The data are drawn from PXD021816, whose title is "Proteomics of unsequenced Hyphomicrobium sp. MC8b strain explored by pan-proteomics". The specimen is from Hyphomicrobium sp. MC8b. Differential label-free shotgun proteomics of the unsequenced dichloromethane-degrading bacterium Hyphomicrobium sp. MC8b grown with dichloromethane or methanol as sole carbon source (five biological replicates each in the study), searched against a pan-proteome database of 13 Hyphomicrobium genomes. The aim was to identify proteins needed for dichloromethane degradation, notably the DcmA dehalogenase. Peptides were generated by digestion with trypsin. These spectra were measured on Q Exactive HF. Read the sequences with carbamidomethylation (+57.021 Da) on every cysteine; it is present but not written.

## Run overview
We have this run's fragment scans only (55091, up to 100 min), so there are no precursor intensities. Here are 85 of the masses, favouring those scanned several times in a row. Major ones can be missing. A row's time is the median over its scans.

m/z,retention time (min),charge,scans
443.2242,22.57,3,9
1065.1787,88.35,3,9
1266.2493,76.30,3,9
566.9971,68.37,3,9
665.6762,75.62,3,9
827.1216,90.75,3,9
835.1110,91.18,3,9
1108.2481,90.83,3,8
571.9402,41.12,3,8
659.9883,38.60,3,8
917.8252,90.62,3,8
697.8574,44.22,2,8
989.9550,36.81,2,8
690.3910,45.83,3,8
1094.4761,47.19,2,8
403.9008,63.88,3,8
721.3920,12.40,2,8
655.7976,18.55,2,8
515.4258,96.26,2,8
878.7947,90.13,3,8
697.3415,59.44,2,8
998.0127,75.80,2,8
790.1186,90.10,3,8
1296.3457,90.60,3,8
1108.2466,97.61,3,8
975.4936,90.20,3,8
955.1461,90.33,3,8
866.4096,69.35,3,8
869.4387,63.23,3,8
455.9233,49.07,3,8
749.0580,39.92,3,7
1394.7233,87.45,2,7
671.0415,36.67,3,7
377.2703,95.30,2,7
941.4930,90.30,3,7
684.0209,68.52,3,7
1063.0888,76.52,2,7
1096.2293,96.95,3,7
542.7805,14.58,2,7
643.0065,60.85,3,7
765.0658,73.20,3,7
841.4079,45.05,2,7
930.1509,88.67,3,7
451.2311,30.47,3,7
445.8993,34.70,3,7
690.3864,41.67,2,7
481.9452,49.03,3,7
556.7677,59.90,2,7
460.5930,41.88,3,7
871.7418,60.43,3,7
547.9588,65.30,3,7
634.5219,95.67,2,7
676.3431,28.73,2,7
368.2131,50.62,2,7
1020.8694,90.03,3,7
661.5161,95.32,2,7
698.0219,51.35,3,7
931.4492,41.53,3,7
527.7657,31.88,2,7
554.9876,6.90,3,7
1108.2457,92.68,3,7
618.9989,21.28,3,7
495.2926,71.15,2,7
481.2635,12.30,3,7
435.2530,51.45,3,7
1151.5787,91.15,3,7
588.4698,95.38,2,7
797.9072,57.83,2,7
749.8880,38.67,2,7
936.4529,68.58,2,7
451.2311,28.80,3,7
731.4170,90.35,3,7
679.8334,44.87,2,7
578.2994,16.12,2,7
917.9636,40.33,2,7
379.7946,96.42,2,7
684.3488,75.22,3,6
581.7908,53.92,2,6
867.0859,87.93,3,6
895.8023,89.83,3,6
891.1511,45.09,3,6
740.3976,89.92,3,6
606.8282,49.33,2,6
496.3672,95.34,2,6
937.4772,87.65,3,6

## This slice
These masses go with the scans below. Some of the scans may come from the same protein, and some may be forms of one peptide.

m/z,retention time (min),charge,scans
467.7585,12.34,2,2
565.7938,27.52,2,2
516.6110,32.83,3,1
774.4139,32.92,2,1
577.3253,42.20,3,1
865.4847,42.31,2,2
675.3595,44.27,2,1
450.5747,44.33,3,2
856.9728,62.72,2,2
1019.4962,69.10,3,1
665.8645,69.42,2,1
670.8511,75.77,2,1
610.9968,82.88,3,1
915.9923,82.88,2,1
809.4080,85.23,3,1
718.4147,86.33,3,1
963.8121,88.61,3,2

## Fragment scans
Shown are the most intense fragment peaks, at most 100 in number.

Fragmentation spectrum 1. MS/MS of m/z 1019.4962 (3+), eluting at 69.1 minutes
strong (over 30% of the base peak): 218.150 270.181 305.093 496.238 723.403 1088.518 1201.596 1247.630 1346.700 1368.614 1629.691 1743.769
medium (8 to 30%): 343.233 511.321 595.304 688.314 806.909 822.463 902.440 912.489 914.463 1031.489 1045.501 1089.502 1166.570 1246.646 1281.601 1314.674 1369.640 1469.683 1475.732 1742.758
Annotated peaks:
y2 +AK	218.15
y4 +YD	496.24
y5 +V	595.30
y6 +K	723.40
y7 +V	822.46
y10 +DND	1166.57
y11 +D	1281.60
y12 +S	1368.61
y13 +T	1469.68
y14 +C	1629.69
y15 +I	1742.76
b3 +GIV	270.18
b9	902.44
b10 +W	1088.52
b11 +I	1201.60
b12 +I	1314.67
Candidate: GIVMSNDGKWIIICTSDDNDVKVYDAK
Posterior probability: 0.99

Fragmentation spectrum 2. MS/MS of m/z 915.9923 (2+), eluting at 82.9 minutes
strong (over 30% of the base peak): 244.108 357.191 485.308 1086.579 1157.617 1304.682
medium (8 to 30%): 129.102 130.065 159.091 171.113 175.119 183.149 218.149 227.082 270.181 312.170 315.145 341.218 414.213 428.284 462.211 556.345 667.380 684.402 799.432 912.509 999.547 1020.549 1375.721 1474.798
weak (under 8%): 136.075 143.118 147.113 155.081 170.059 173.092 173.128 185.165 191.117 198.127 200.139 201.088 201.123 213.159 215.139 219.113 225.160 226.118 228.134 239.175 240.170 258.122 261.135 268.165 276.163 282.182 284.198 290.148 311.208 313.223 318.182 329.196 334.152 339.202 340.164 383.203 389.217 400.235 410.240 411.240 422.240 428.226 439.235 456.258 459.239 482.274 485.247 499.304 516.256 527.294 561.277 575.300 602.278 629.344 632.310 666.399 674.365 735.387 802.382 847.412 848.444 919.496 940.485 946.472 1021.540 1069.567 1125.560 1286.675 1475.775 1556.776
Annotated peaks:
y1 +K	147.11
y2 +A	218.15
y4 +PI	428.28
y5 +G	485.31
y6 +A	556.35
y7 +Q	684.40
y8 +D	799.43
y9 +L	912.51
y10 +S	999.55
y11 +S	1086.58
y12 +A	1157.62
y13 +F	1304.68
y14 +A	1375.72
y15 +V	1474.80
b2 +WG	244.11
b3 +I	357.19
b4 +V	456.26
b5 +A	527.29
b6 +F	674.37
y1-H2O	129.10
y2-H2O	200.14
y2-NH3	201.12
y3-H2O	313.22
y7-NH3	667.38
y13-H2O	1286.68
a3	329.20
a5	499.30
internal GI-CO	143.12
internal GP	155.08
internal GI	171.11
internal IV-CO	185.17
internal AF-CO	191.12
internal IV	213.16
internal AF	219.11
internal AGP	226.12
internal GPI	268.17
internal GIV	270.18
internal PIA	282.18
internal IVA	284.20
internal AFA	290.15
internal VAF	318.18
internal AGPI	339.20
internal GIVA	341.22
internal VAFA	389.22
immonium W	159.09
Candidate: WGIVAFASSLDQAGPIAK
Posterior probability: 0.99
From: a variant or close relative of Glutamyl-tRNA(Gln) amidotransferase subunit A (gatA, A0A1I7N152, Hyphomicrobium facile)

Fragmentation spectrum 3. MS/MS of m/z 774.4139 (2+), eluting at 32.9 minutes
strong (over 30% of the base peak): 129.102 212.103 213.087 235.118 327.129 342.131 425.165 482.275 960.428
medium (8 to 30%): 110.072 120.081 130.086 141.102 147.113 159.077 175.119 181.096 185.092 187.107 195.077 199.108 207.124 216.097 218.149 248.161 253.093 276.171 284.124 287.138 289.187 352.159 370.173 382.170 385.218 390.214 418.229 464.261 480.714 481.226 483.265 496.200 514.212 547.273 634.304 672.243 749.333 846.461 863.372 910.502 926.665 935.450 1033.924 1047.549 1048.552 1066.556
Annotated peaks:
y1 +K	147.11
y2 +T	248.16
y3 +H	385.22
y4 +P	482.28
y8	910.50
y9 +H	1047.55
b2 +SA	159.08
b3 +G	216.10
b4 +A	287.14
b11	1066.56
y1-H2O	129.10
y1-NH3	130.09
y4-H2O	464.26
b5-H2O	370.17
b6-H2O	483.27
b10-H2O	935.45
b11-H2O	1048.55
immonium H	110.07
Candidate: SAGATIHDISLPHTK
Posterior probability: 0.99
From: Glutamyl-tRNA(Gln) amidotransferase subunit A (gatA, A0A1I7N152, Hyphomicrobium facile)

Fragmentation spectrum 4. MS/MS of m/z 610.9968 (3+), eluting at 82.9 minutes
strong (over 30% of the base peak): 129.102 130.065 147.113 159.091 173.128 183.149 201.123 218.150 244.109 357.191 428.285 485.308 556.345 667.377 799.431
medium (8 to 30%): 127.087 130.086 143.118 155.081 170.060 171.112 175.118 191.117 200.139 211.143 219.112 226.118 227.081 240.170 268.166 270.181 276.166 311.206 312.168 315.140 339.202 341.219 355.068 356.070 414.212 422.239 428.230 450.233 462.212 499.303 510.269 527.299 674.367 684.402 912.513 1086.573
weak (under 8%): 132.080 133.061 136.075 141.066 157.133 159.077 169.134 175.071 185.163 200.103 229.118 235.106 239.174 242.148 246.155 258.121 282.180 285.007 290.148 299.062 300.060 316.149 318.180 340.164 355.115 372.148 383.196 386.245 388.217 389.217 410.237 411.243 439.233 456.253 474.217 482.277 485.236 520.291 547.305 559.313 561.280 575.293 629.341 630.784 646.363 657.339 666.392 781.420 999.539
Same neutral mass as scan 2, in a different charge state and at about the same time. The peaks in common include scan 2's y4, y5, y6, y7, y8, y9, y10 and y11.
Annotated peaks:
y1 +K	147.11
y2 +A	218.15
y4 +PI	428.29
y5 +G	485.31
y6 +A	556.35
y7 +Q	684.40
y8 +D	799.43
y9 +L	912.51
y10 +S	999.54
y11 +S	1086.57
b2 +WG	244.11
b3 +I	357.19
b4 +V	456.25
b5 +A	527.30
b6 +F	674.37
y1-H2O	129.10
y1-NH3	130.09
y2-H2O	200.14
y2-NH3	201.12
y7-NH3	667.38
y8-H2O	781.42
a5	499.30
internal GP-CO	127.09
internal AS-H2O	141.07
internal GI-CO	143.12
internal GP	155.08
internal AS	159.08
internal GI	171.11
internal SS	175.07
internal PI-CO	183.15
internal AF-CO	191.12
internal QA	200.10
internal PI	211.14
internal AF	219.11
internal AGP	226.12
internal LD	229.12
internal GPI	268.17
internal GIV	270.18
internal PIA	282.18
internal AFA	290.15
internal SLD	316.15
internal VAF	318.18
internal AGPI	339.20
internal GIVA	341.22
internal DQAG	372.15
internal VAFA	389.22
immonium W	159.09
Candidate: WGIVAFASSLDQAGPIAK
Posterior probability: 0.99
From: a variant or close relative of Glutamyl-tRNA(Gln) amidotransferase subunit A (gatA, A0A1I7N152, Hyphomicrobium facile)

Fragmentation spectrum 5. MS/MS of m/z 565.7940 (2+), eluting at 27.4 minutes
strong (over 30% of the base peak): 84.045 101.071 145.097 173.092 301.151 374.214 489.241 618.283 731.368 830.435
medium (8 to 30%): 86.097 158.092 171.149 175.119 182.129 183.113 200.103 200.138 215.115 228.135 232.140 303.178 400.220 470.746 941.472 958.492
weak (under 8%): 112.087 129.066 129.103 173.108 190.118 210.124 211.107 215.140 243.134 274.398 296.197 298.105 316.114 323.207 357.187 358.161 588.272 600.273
Annotated peaks:
y1 +R	175.12
y2 +G	232.14
y3 +A	303.18
y4 +A	374.21
y5 +D	489.24
y6 +E	618.28
y7 +I	731.37
y8 +V	830.44
y9 +Q	958.49
b2 +TA	173.09
b3 +Q	301.15
b4 +V	400.22
y1-NH3	158.09
y2-NH3	215.12
y4-NH3	357.19
y6-H2O	600.27
y9-NH3	941.47
y9-H2O^2	470.75
a2	145.10
internal AG	129.07
internal AQ	200.10
internal QV-CO	200.14
internal IE-CO	215.14
internal QV	228.14
internal IE	243.13
internal EDA-H2O	298.11
internal EDA	316.11
internal IED	358.16
immonium E-H2O	84.05
immonium L/I	86.10
immonium Q	101.07
immonium R-NH3	112.09
Candidate: TAQVIEDAAGR
Posterior probability: 0.99
From: Glutamyl-tRNA(Gln) amidotransferase subunit A (gatA, A0A1I7N152, Hyphomicrobium facile)

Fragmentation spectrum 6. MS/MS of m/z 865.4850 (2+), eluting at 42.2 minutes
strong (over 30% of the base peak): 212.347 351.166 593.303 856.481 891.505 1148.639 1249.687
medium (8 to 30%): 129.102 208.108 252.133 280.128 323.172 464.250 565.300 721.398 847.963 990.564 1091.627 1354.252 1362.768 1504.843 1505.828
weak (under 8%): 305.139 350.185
Annotated peaks:
y5	593.30
y6 +K	721.40
y8 +GI	891.51
y9 +V	990.56
y10 +T	1091.63
y11 +G	1148.64
y12 +T	1249.69
y13 +L	1362.77
y15 +AA	1504.84
b2-H2O	208.11
b3-NH3	280.13
b4-H2O	350.19
b4-NH3	351.17
b5-NH3	464.25
b6-NH3	565.30
p-H2O^2	856.48
Candidate: QPAALTGTVGIKPTYGR
Posterior probability: 0.99
From: Glutamyl-tRNA(Gln) amidotransferase subunit A (gatA, A0A1I7N152, Hyphomicrobium facile)

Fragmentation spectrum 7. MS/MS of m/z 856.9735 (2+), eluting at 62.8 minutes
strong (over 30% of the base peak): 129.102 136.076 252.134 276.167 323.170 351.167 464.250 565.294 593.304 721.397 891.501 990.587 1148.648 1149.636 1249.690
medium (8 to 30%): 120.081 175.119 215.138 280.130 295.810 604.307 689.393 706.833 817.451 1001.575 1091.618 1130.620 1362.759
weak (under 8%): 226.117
Against scan 6, this peptide measures about 17.02 Da lighter. Recurring here: that scan's y5, y6, y8, y10, y11, y12 and y13.
Annotated peaks:
y1 +R	175.12
y5	593.30
y6 +K	721.40
y8 +GI	891.50
y9 +V	990.59
y10 +T	1091.62
y11 +G	1148.65
y12 +T	1249.69
y13 +L	1362.76
b3 +[Gln->pyro-Glu]-QPA	280.13
b4 +A	351.17
b5 +L	464.25
b6 +T	565.29
y7-NH3	817.45
y11-H2O	1130.62
b7-H2O	604.31
a3	252.13
a4	323.17
internal LT	215.14
immonium Y	136.08
Candidate: [Gln->pyro-Glu]-QPAALTGTVGIKPTYGR
Posterior probability: 0.99
From: Glutamyl-tRNA(Gln) amidotransferase subunit A (gatA, A0A1I7N152, Hyphomicrobium facile)

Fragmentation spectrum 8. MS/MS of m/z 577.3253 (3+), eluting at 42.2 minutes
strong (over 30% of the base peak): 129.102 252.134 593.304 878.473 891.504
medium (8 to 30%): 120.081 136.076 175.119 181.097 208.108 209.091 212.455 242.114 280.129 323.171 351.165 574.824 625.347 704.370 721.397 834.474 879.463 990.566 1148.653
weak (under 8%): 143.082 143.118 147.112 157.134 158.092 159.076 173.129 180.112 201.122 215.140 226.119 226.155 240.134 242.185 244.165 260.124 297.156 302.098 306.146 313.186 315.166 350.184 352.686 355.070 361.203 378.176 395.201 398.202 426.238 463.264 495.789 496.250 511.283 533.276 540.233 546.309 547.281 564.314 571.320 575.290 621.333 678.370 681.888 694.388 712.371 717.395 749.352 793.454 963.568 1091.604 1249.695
The same neutral mass as scan 6, at another charge and at about the same time. Shared peaks include scan 6's y5, y6, y8, y9, y10, y11 and y12.
Annotated peaks:
y1 +R	175.12
y3 +YG	395.20
y4 +T	496.25
y5 +P	593.30
y6 +K	721.40
y6^2	361.20
y7 +I	834.47
y8 +G	891.50
y9 +V	990.57
y9^2	495.79
y10 +T	1091.60
y10^2	546.31
y11 +G	1148.65
y11^2	574.82
y12 +T	1249.70
y12^2	625.35
y13^2 +L	681.89
b2 +QP	226.12
b3 +A	297.16
y1-NH3	158.09
y3-NH3	378.18
y5-H2O	575.29
y6-NH3	704.37
y6-NH3^2	352.69
b2-H2O	208.11
b2-NH3	209.09
b3-NH3	280.13
b4-H2O	350.18
b4-NH3	351.17
b5-H2O	463.26
b6-H2O	564.31
b7-H2O	621.33
b10-H2O	878.47
b10-NH3	879.46
p-H2O^3	571.32
internal AA	143.08
internal TG	159.08
internal TV-CO	173.13
internal TV	201.12
internal LT	215.14
internal KP	226.16
internal PAA	240.13
internal TGT-H2O	242.11
internal IK	242.19
internal TGT	260.12
internal GTVG	315.17
internal PAALTG	511.28
immonium Y	136.08
Candidate: QPAALTGTVGIKPTYGR
Posterior probability: 0.99
From: Glutamyl-tRNA(Gln) amidotransferase subunit A (gatA, A0A1I7N152, Hyphomicrobium facile)

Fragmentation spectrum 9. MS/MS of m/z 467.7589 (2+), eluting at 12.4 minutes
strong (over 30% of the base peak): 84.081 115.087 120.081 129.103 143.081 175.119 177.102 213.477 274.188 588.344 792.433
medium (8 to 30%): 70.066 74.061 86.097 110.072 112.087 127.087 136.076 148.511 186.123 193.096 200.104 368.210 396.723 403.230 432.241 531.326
Annotated peaks:
y1 +R	175.12
y2 +V	274.19
y3 +E	403.23
y4 +K	531.33
y5 +G	588.34
y6^2 +F	368.21
y7 +G	792.43
y7^2	396.72
y8^2 +A	432.24
b2 +AA	143.08
b3 +G	200.10
a2	115.09
internal GK	186.12
immonium K-NH3	84.08
immonium R-NH3	112.09
immonium F	120.08
Candidate: AAGFGKEVR
Posterior probability: 0.99
From: a variant or close relative of Glutamyl-tRNA(Gln) amidotransferase subunit A (gatA, A0A1I7N152, Hyphomicrobium facile)

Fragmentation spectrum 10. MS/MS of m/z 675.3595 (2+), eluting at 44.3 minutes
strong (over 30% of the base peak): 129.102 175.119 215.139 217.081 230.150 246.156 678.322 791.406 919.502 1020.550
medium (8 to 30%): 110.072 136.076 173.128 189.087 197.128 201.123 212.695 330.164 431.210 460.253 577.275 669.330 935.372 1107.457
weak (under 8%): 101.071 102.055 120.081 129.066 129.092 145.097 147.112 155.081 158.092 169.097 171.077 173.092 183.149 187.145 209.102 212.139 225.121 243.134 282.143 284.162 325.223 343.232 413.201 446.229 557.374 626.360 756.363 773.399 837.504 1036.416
Annotated peaks:
y1 +R	175.12
y2 +A	246.16
y4 +AE	446.23
y5 +M	577.28
y6 +T	678.32
y7 +L	791.41
y8 +K	919.50
y8^2	460.25
y9 +T	1020.55
b2 +TD	217.08
b3 +L	330.16
b4 +T	431.21
y1-NH3	158.09
y7-H2O	773.40
b4-H2O	413.20
a2	189.09
internal LT-CO	187.15
internal LT-H2O	197.13
internal TK-H2O	212.14
internal LT	215.14
internal TK	230.15
internal LTK-H2O	325.22
internal LTK	343.23
immonium E	102.06
Candidate: TDLTKLTMAEAR
Posterior probability: 0.99
From: Glutamyl-tRNA(Gln) amidotransferase subunit A (gatA, A0A1I7N152, Hyphomicrobium facile)

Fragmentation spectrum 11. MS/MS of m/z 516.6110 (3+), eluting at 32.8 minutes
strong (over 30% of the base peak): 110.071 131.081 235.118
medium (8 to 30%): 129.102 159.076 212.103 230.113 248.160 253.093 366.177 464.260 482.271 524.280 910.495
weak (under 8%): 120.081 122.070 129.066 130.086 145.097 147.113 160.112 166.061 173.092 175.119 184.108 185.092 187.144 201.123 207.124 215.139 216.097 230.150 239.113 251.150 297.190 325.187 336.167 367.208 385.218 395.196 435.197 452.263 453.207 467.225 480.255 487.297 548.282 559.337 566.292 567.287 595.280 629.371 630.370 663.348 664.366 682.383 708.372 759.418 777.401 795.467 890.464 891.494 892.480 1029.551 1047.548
Same neutral mass as scan 3, in a different charge state and at about the same time. Recurring here: that scan's b2, b3, y1, y2, y3, y4, y8 and y9.
Annotated peaks:
y1 +K	147.11
y2 +T	248.16
y3 +H	385.22
y4 +P	482.27
y6 +SL	682.38
y7 +I	795.47
y8 +D	910.50
y9 +H	1047.55
y9^2	524.28
b2 +SA	159.08
b3 +G	216.10
y1-H2O	129.10
y1-NH3	130.09
y2-H2O	230.15
y3-H2O	367.21
y3-H2O^2	184.11
y4-H2O	464.26
y6-H2O	664.37
y8-H2O	892.48
y9-H2O	1029.55
a2	131.08
internal AG	129.07
internal AT-CO	145.10
internal AT	173.09
internal TI-CO	187.14
internal IS	201.12
internal PH-CO	207.12
internal GAT-H2O	212.10
internal TI	215.14
internal GAT	230.11
internal PH	235.12
internal HT	239.11
internal IH	251.15
internal HD	253.09
internal PHT	336.17
internal IHD	366.18
internal HDIS	453.21
internal TIHD	467.23
immonium H	110.07
Candidate: SAGATIHDISLPHTK
Posterior probability: 0.99
From: Glutamyl-tRNA(Gln) amidotransferase subunit A (gatA, A0A1I7N152, Hyphomicrobium facile)

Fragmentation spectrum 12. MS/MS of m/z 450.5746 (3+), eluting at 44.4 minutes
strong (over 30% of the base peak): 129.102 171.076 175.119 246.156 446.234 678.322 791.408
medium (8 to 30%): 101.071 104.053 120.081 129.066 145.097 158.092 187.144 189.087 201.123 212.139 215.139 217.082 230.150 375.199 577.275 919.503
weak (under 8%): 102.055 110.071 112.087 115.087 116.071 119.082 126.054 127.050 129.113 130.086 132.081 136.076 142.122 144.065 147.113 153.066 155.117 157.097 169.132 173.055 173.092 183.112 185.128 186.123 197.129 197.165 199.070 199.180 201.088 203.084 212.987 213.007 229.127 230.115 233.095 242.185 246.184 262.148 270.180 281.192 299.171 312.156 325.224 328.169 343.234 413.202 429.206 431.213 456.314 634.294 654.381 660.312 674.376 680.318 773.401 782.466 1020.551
The same neutral mass as scan 10, at another charge and at about the same time. The peaks in common include that scan's y1, y2, y4, y5, y6, y7, y8 and y9.
Annotated peaks:
y1 +R	175.12
y2 +A	246.16
y3 +E	375.20
y4 +A	446.23
y5 +M	577.28
y6 +T	678.32
y7 +L	791.41
y8 +K	919.50
y9 +T	1020.55
b2 +TD	217.08
b4 +LT	431.21
y1-NH3	158.09
y2-NH3	229.13
y4-NH3	429.21
y6-H2O	660.31
y7-H2O	773.40
b2-H2O	199.07
b3-H2O	312.16
b4-H2O	413.20
b6-H2O	654.38
a2	189.09
internal AE-CO	173.09
internal LT-CO	187.14
internal LT-H2O	197.13
internal AE	201.09
internal MA	203.08
internal TK-H2O	212.14
internal LT	215.14
internal TK	230.15
internal TM	233.10
internal KL	242.19
internal LTK-H2O	325.22
internal LTK	343.23
internal LTKL	456.31
immonium E	102.06
immonium M	104.05
immonium R-NH3	112.09
immonium R	129.11
Candidate: TDLTKLTMAEAR
Posterior probability: 0.99
From: Glutamyl-tRNA(Gln) amidotransferase subunit A (gatA, A0A1I7N152, Hyphomicrobium facile)

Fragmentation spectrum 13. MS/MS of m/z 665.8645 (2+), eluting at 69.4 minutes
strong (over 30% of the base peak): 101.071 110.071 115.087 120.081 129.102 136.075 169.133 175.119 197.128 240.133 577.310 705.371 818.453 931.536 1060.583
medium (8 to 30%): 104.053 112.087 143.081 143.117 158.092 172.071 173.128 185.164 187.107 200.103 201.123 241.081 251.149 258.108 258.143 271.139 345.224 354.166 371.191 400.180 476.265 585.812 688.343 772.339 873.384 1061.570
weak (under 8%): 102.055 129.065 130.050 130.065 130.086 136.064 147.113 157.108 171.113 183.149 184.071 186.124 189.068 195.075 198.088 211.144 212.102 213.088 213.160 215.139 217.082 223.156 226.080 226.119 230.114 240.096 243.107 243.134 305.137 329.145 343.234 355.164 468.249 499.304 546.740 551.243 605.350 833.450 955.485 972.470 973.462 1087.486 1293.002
Annotated peaks:
y1 +R	175.12
y3 +GL	345.22
y4 +M	476.27
y5 +T	577.31
y6 +Q	705.37
y7 +L	818.45
y8 +L	931.54
y9 +E	1060.58
b2 +AA	143.08
b3 +Q	271.14
b4 +E	400.18
y1-H2O	157.11
y1-NH3	158.09
y6-NH3	688.34
y10-H2O^2	585.81
a2	115.09
internal AQE	329.15
internal QEL	371.19
immonium Q	101.07
immonium E	102.06
immonium M	104.05
immonium R-NH3	112.09
Candidate: AAQELLQTMGLR
Posterior probability: 0.99
From: 4-hydroxy-3-methylbut-2-en-1-yl diphosphate synthase (flavodoxin) (ispG, A0A1I7NQ51, Hyphomicrobium facile)

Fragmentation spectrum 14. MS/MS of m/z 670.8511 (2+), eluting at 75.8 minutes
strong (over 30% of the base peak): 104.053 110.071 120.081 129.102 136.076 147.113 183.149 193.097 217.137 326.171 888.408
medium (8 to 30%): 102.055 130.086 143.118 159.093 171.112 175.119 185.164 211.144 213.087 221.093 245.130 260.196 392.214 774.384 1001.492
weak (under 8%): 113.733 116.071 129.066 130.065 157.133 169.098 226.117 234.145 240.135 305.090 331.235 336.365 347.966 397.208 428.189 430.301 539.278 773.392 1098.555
Annotated peaks:
y1 +K	147.11
y2 +S	234.15
y4 +SA	392.21
y5 +F	539.28
y7 +AY	773.39
y8 +D	888.41
y9 +L	1001.49
y10 +P	1098.56
b2 +AG	129.07
y1-H2O	129.10
y1-NH3	130.09
internal PLD	326.17
internal PLDA	397.21
immonium F	120.08
immonium Y	136.08
Candidate: AGLPLDAYFSASK selected as M+1
Posterior probability: 0.99
From: ATP:glycerol 3-phosphotransferase (SAMN04488557_2710, A0A1I7NQ62, Hyphomicrobium facile)

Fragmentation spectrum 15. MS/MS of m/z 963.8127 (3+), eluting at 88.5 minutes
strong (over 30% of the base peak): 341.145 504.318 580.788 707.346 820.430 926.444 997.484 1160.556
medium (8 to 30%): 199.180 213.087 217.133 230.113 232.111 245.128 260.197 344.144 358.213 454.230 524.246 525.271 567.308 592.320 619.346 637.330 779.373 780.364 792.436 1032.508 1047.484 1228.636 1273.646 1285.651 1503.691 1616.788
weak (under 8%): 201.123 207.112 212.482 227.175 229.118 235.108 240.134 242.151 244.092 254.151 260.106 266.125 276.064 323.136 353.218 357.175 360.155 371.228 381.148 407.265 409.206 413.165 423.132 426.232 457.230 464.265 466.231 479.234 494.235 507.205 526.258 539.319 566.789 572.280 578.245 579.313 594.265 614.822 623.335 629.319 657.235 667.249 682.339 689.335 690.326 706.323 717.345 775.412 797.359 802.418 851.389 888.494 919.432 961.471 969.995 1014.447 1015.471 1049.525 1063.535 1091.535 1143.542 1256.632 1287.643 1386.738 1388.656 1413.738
Annotated peaks: nothing assigned
Candidate: unknown

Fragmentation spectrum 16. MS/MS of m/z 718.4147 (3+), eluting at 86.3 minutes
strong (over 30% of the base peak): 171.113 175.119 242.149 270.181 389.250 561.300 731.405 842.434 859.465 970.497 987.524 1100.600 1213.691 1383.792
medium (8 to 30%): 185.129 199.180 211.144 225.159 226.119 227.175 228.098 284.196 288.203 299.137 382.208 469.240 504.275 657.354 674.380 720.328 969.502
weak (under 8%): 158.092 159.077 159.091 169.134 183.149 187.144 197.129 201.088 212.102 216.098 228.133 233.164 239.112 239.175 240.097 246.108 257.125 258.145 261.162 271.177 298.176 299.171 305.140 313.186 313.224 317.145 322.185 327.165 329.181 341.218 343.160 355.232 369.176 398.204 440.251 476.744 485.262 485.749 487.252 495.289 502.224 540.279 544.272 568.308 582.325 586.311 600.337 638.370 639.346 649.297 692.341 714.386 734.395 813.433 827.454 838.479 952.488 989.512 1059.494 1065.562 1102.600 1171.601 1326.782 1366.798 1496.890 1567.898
Annotated peaks:
y1 +R	175.12
y2 +I	288.20
y3 +T	389.25
y4 +D	504.28
y5 +G	561.30
y6 +I	674.38
y7 +G	731.41
y8 +Q	859.47
y9 +Q	987.52
y10 +L	1100.60
y11 +L	1213.69
y12 +I	1326.78
y13 +G	1383.79
y14 +L	1496.89
y15 +A	1567.90
b2 +GI	171.11
b3 +V	270.18
b4 +A	341.22
b7 +SSA	586.31
b8 +A	657.35
b10 +LG	827.45
y1-NH3	158.09
y2-NH3	271.18
y4-NH3	487.25
y5-NH3	544.27
y6-NH3^2	329.18
y7-NH3	714.39
y8-NH3	842.43
y9-H2O	969.50
y9-NH3	970.50
y9-H2O^2	485.26
y9-NH3^2	485.75
b7-H2O	568.31
b8-H2O	639.35
a4	313.22
internal AS	159.08
internal AL	185.13
internal IL-CO	199.18
internal IL	227.18
internal ASS-H2O	228.10
internal GIG	228.13
internal LQ	242.15
internal ASS	246.11
internal QQ	257.13
internal VAS	258.15
internal IVA	284.20
internal QGI	299.17
internal AALG	313.19
internal ASSA	317.15
internal GIGD	343.16
internal LLQ	355.23
Candidate: GIVASSAALGILLQQGIGDTIR
Posterior probability: 0.99
From: 4-hydroxy-3-methylbut-2-en-1-yl diphosphate synthase (flavodoxin) (ispG, A0A1I7NQ51, Hyphomicrobium facile)

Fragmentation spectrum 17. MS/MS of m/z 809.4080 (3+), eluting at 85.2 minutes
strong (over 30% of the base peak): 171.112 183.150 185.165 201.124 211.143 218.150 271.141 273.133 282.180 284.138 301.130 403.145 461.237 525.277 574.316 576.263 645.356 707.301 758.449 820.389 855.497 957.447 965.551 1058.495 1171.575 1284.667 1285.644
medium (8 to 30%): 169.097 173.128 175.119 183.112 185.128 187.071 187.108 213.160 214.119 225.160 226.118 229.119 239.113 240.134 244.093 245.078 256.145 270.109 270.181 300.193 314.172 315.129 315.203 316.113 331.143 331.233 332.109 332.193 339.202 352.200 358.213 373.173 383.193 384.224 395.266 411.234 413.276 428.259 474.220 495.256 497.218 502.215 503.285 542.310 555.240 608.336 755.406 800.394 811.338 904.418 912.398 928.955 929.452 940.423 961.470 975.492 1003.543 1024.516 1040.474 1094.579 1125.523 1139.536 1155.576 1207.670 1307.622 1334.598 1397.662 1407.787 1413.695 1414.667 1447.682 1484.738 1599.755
Annotated peaks:
y2 +AK	218.15
y3 +N	332.19
y4 +E	461.24
y5 +D	576.26
y6 +M	707.30
y7 +L	820.39
y8 +H	957.45
y9 +T	1058.50
y10 +L	1171.58
y11 +L	1284.67
y12 +E	1413.70
y13 +A	1484.74
y14 +D	1599.76
y14^2	800.39
y17^2 +GSL	928.96
b2 +IG	171.11
b3 +V	270.18
b4 +N	384.22
y2-NH3	201.12
y8-NH3	940.42
y9-H2O	1040.47
b11-NH3	1125.52
internal GVN	271.14
internal AEL	314.17
internal ENA	315.13
internal DAE	316.11
internal LTH	352.20
internal GSLD	373.17
internal HLMD	497.22
y17^2+i	929.45
Candidate: IGVNWGSLDAELLTHLMDENAK
Posterior probability: 0.99
From: a variant or close relative of 4-hydroxy-3-methylbut-2-en-1-yl diphosphate synthase (flavodoxin) (ispG, A0A1I7NQ51, Hyphomicrobium facile)

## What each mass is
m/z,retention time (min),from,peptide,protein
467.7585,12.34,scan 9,AAGFGKEVR,a variant or close relative of gatA
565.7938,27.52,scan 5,TAQVIEDAAGR,gatA
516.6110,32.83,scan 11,SAGATIHDISLPHTK,gatA
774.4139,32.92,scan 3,SAGATIHDISLPHTK,gatA
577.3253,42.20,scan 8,QPAALTGTVGIKPTYGR,gatA
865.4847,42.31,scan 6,QPAALTGTVGIKPTYGR,gatA
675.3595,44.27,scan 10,TDLTKLTMAEAR,gatA
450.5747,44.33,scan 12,TDLTKLTMAEAR,gatA
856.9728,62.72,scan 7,[Gln->pyro-Glu]-QPAALTGTVGIKPTYGR,gatA
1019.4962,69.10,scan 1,GIVMSNDGKWIIICTSDDNDVKVYDAK,-
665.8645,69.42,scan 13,AAQELLQTMGLR,ispG
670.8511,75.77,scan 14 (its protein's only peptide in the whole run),AGLPLDAYFSASK selected as M+1,ATP:glycerol 3-phosphotransferase (A0A1I7NQ62) (rests on one peptide)
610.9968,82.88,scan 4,WGIVAFASSLDQAGPIAK,a variant or close relative of gatA
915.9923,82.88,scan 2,WGIVAFASSLDQAGPIAK,a variant or close relative of gatA
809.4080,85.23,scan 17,IGVNWGSLDAELLTHLMDENAK,a variant or close relative of ispG
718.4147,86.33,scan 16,GIVASSAALGILLQQGIGDTIR,ispG
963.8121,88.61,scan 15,not assigned,-

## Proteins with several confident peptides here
- Scans 2, 3, 4, 5, 6, 7, 8, 9, 10, 11 and 12: 6 peptides of Glutamyl-tRNA(Gln) amidotransferase subunit A (gatA, A0A1I7N152, Hyphomicrobium facile) or of its close relatives.
- Scans 13, 16 and 17: 3 peptides of 4-hydroxy-3-methylbut-2-en-1-yl diphosphate synthase (flavodoxin) (ispG, A0A1I7NQ51, Hyphomicrobium facile) or of its close relatives.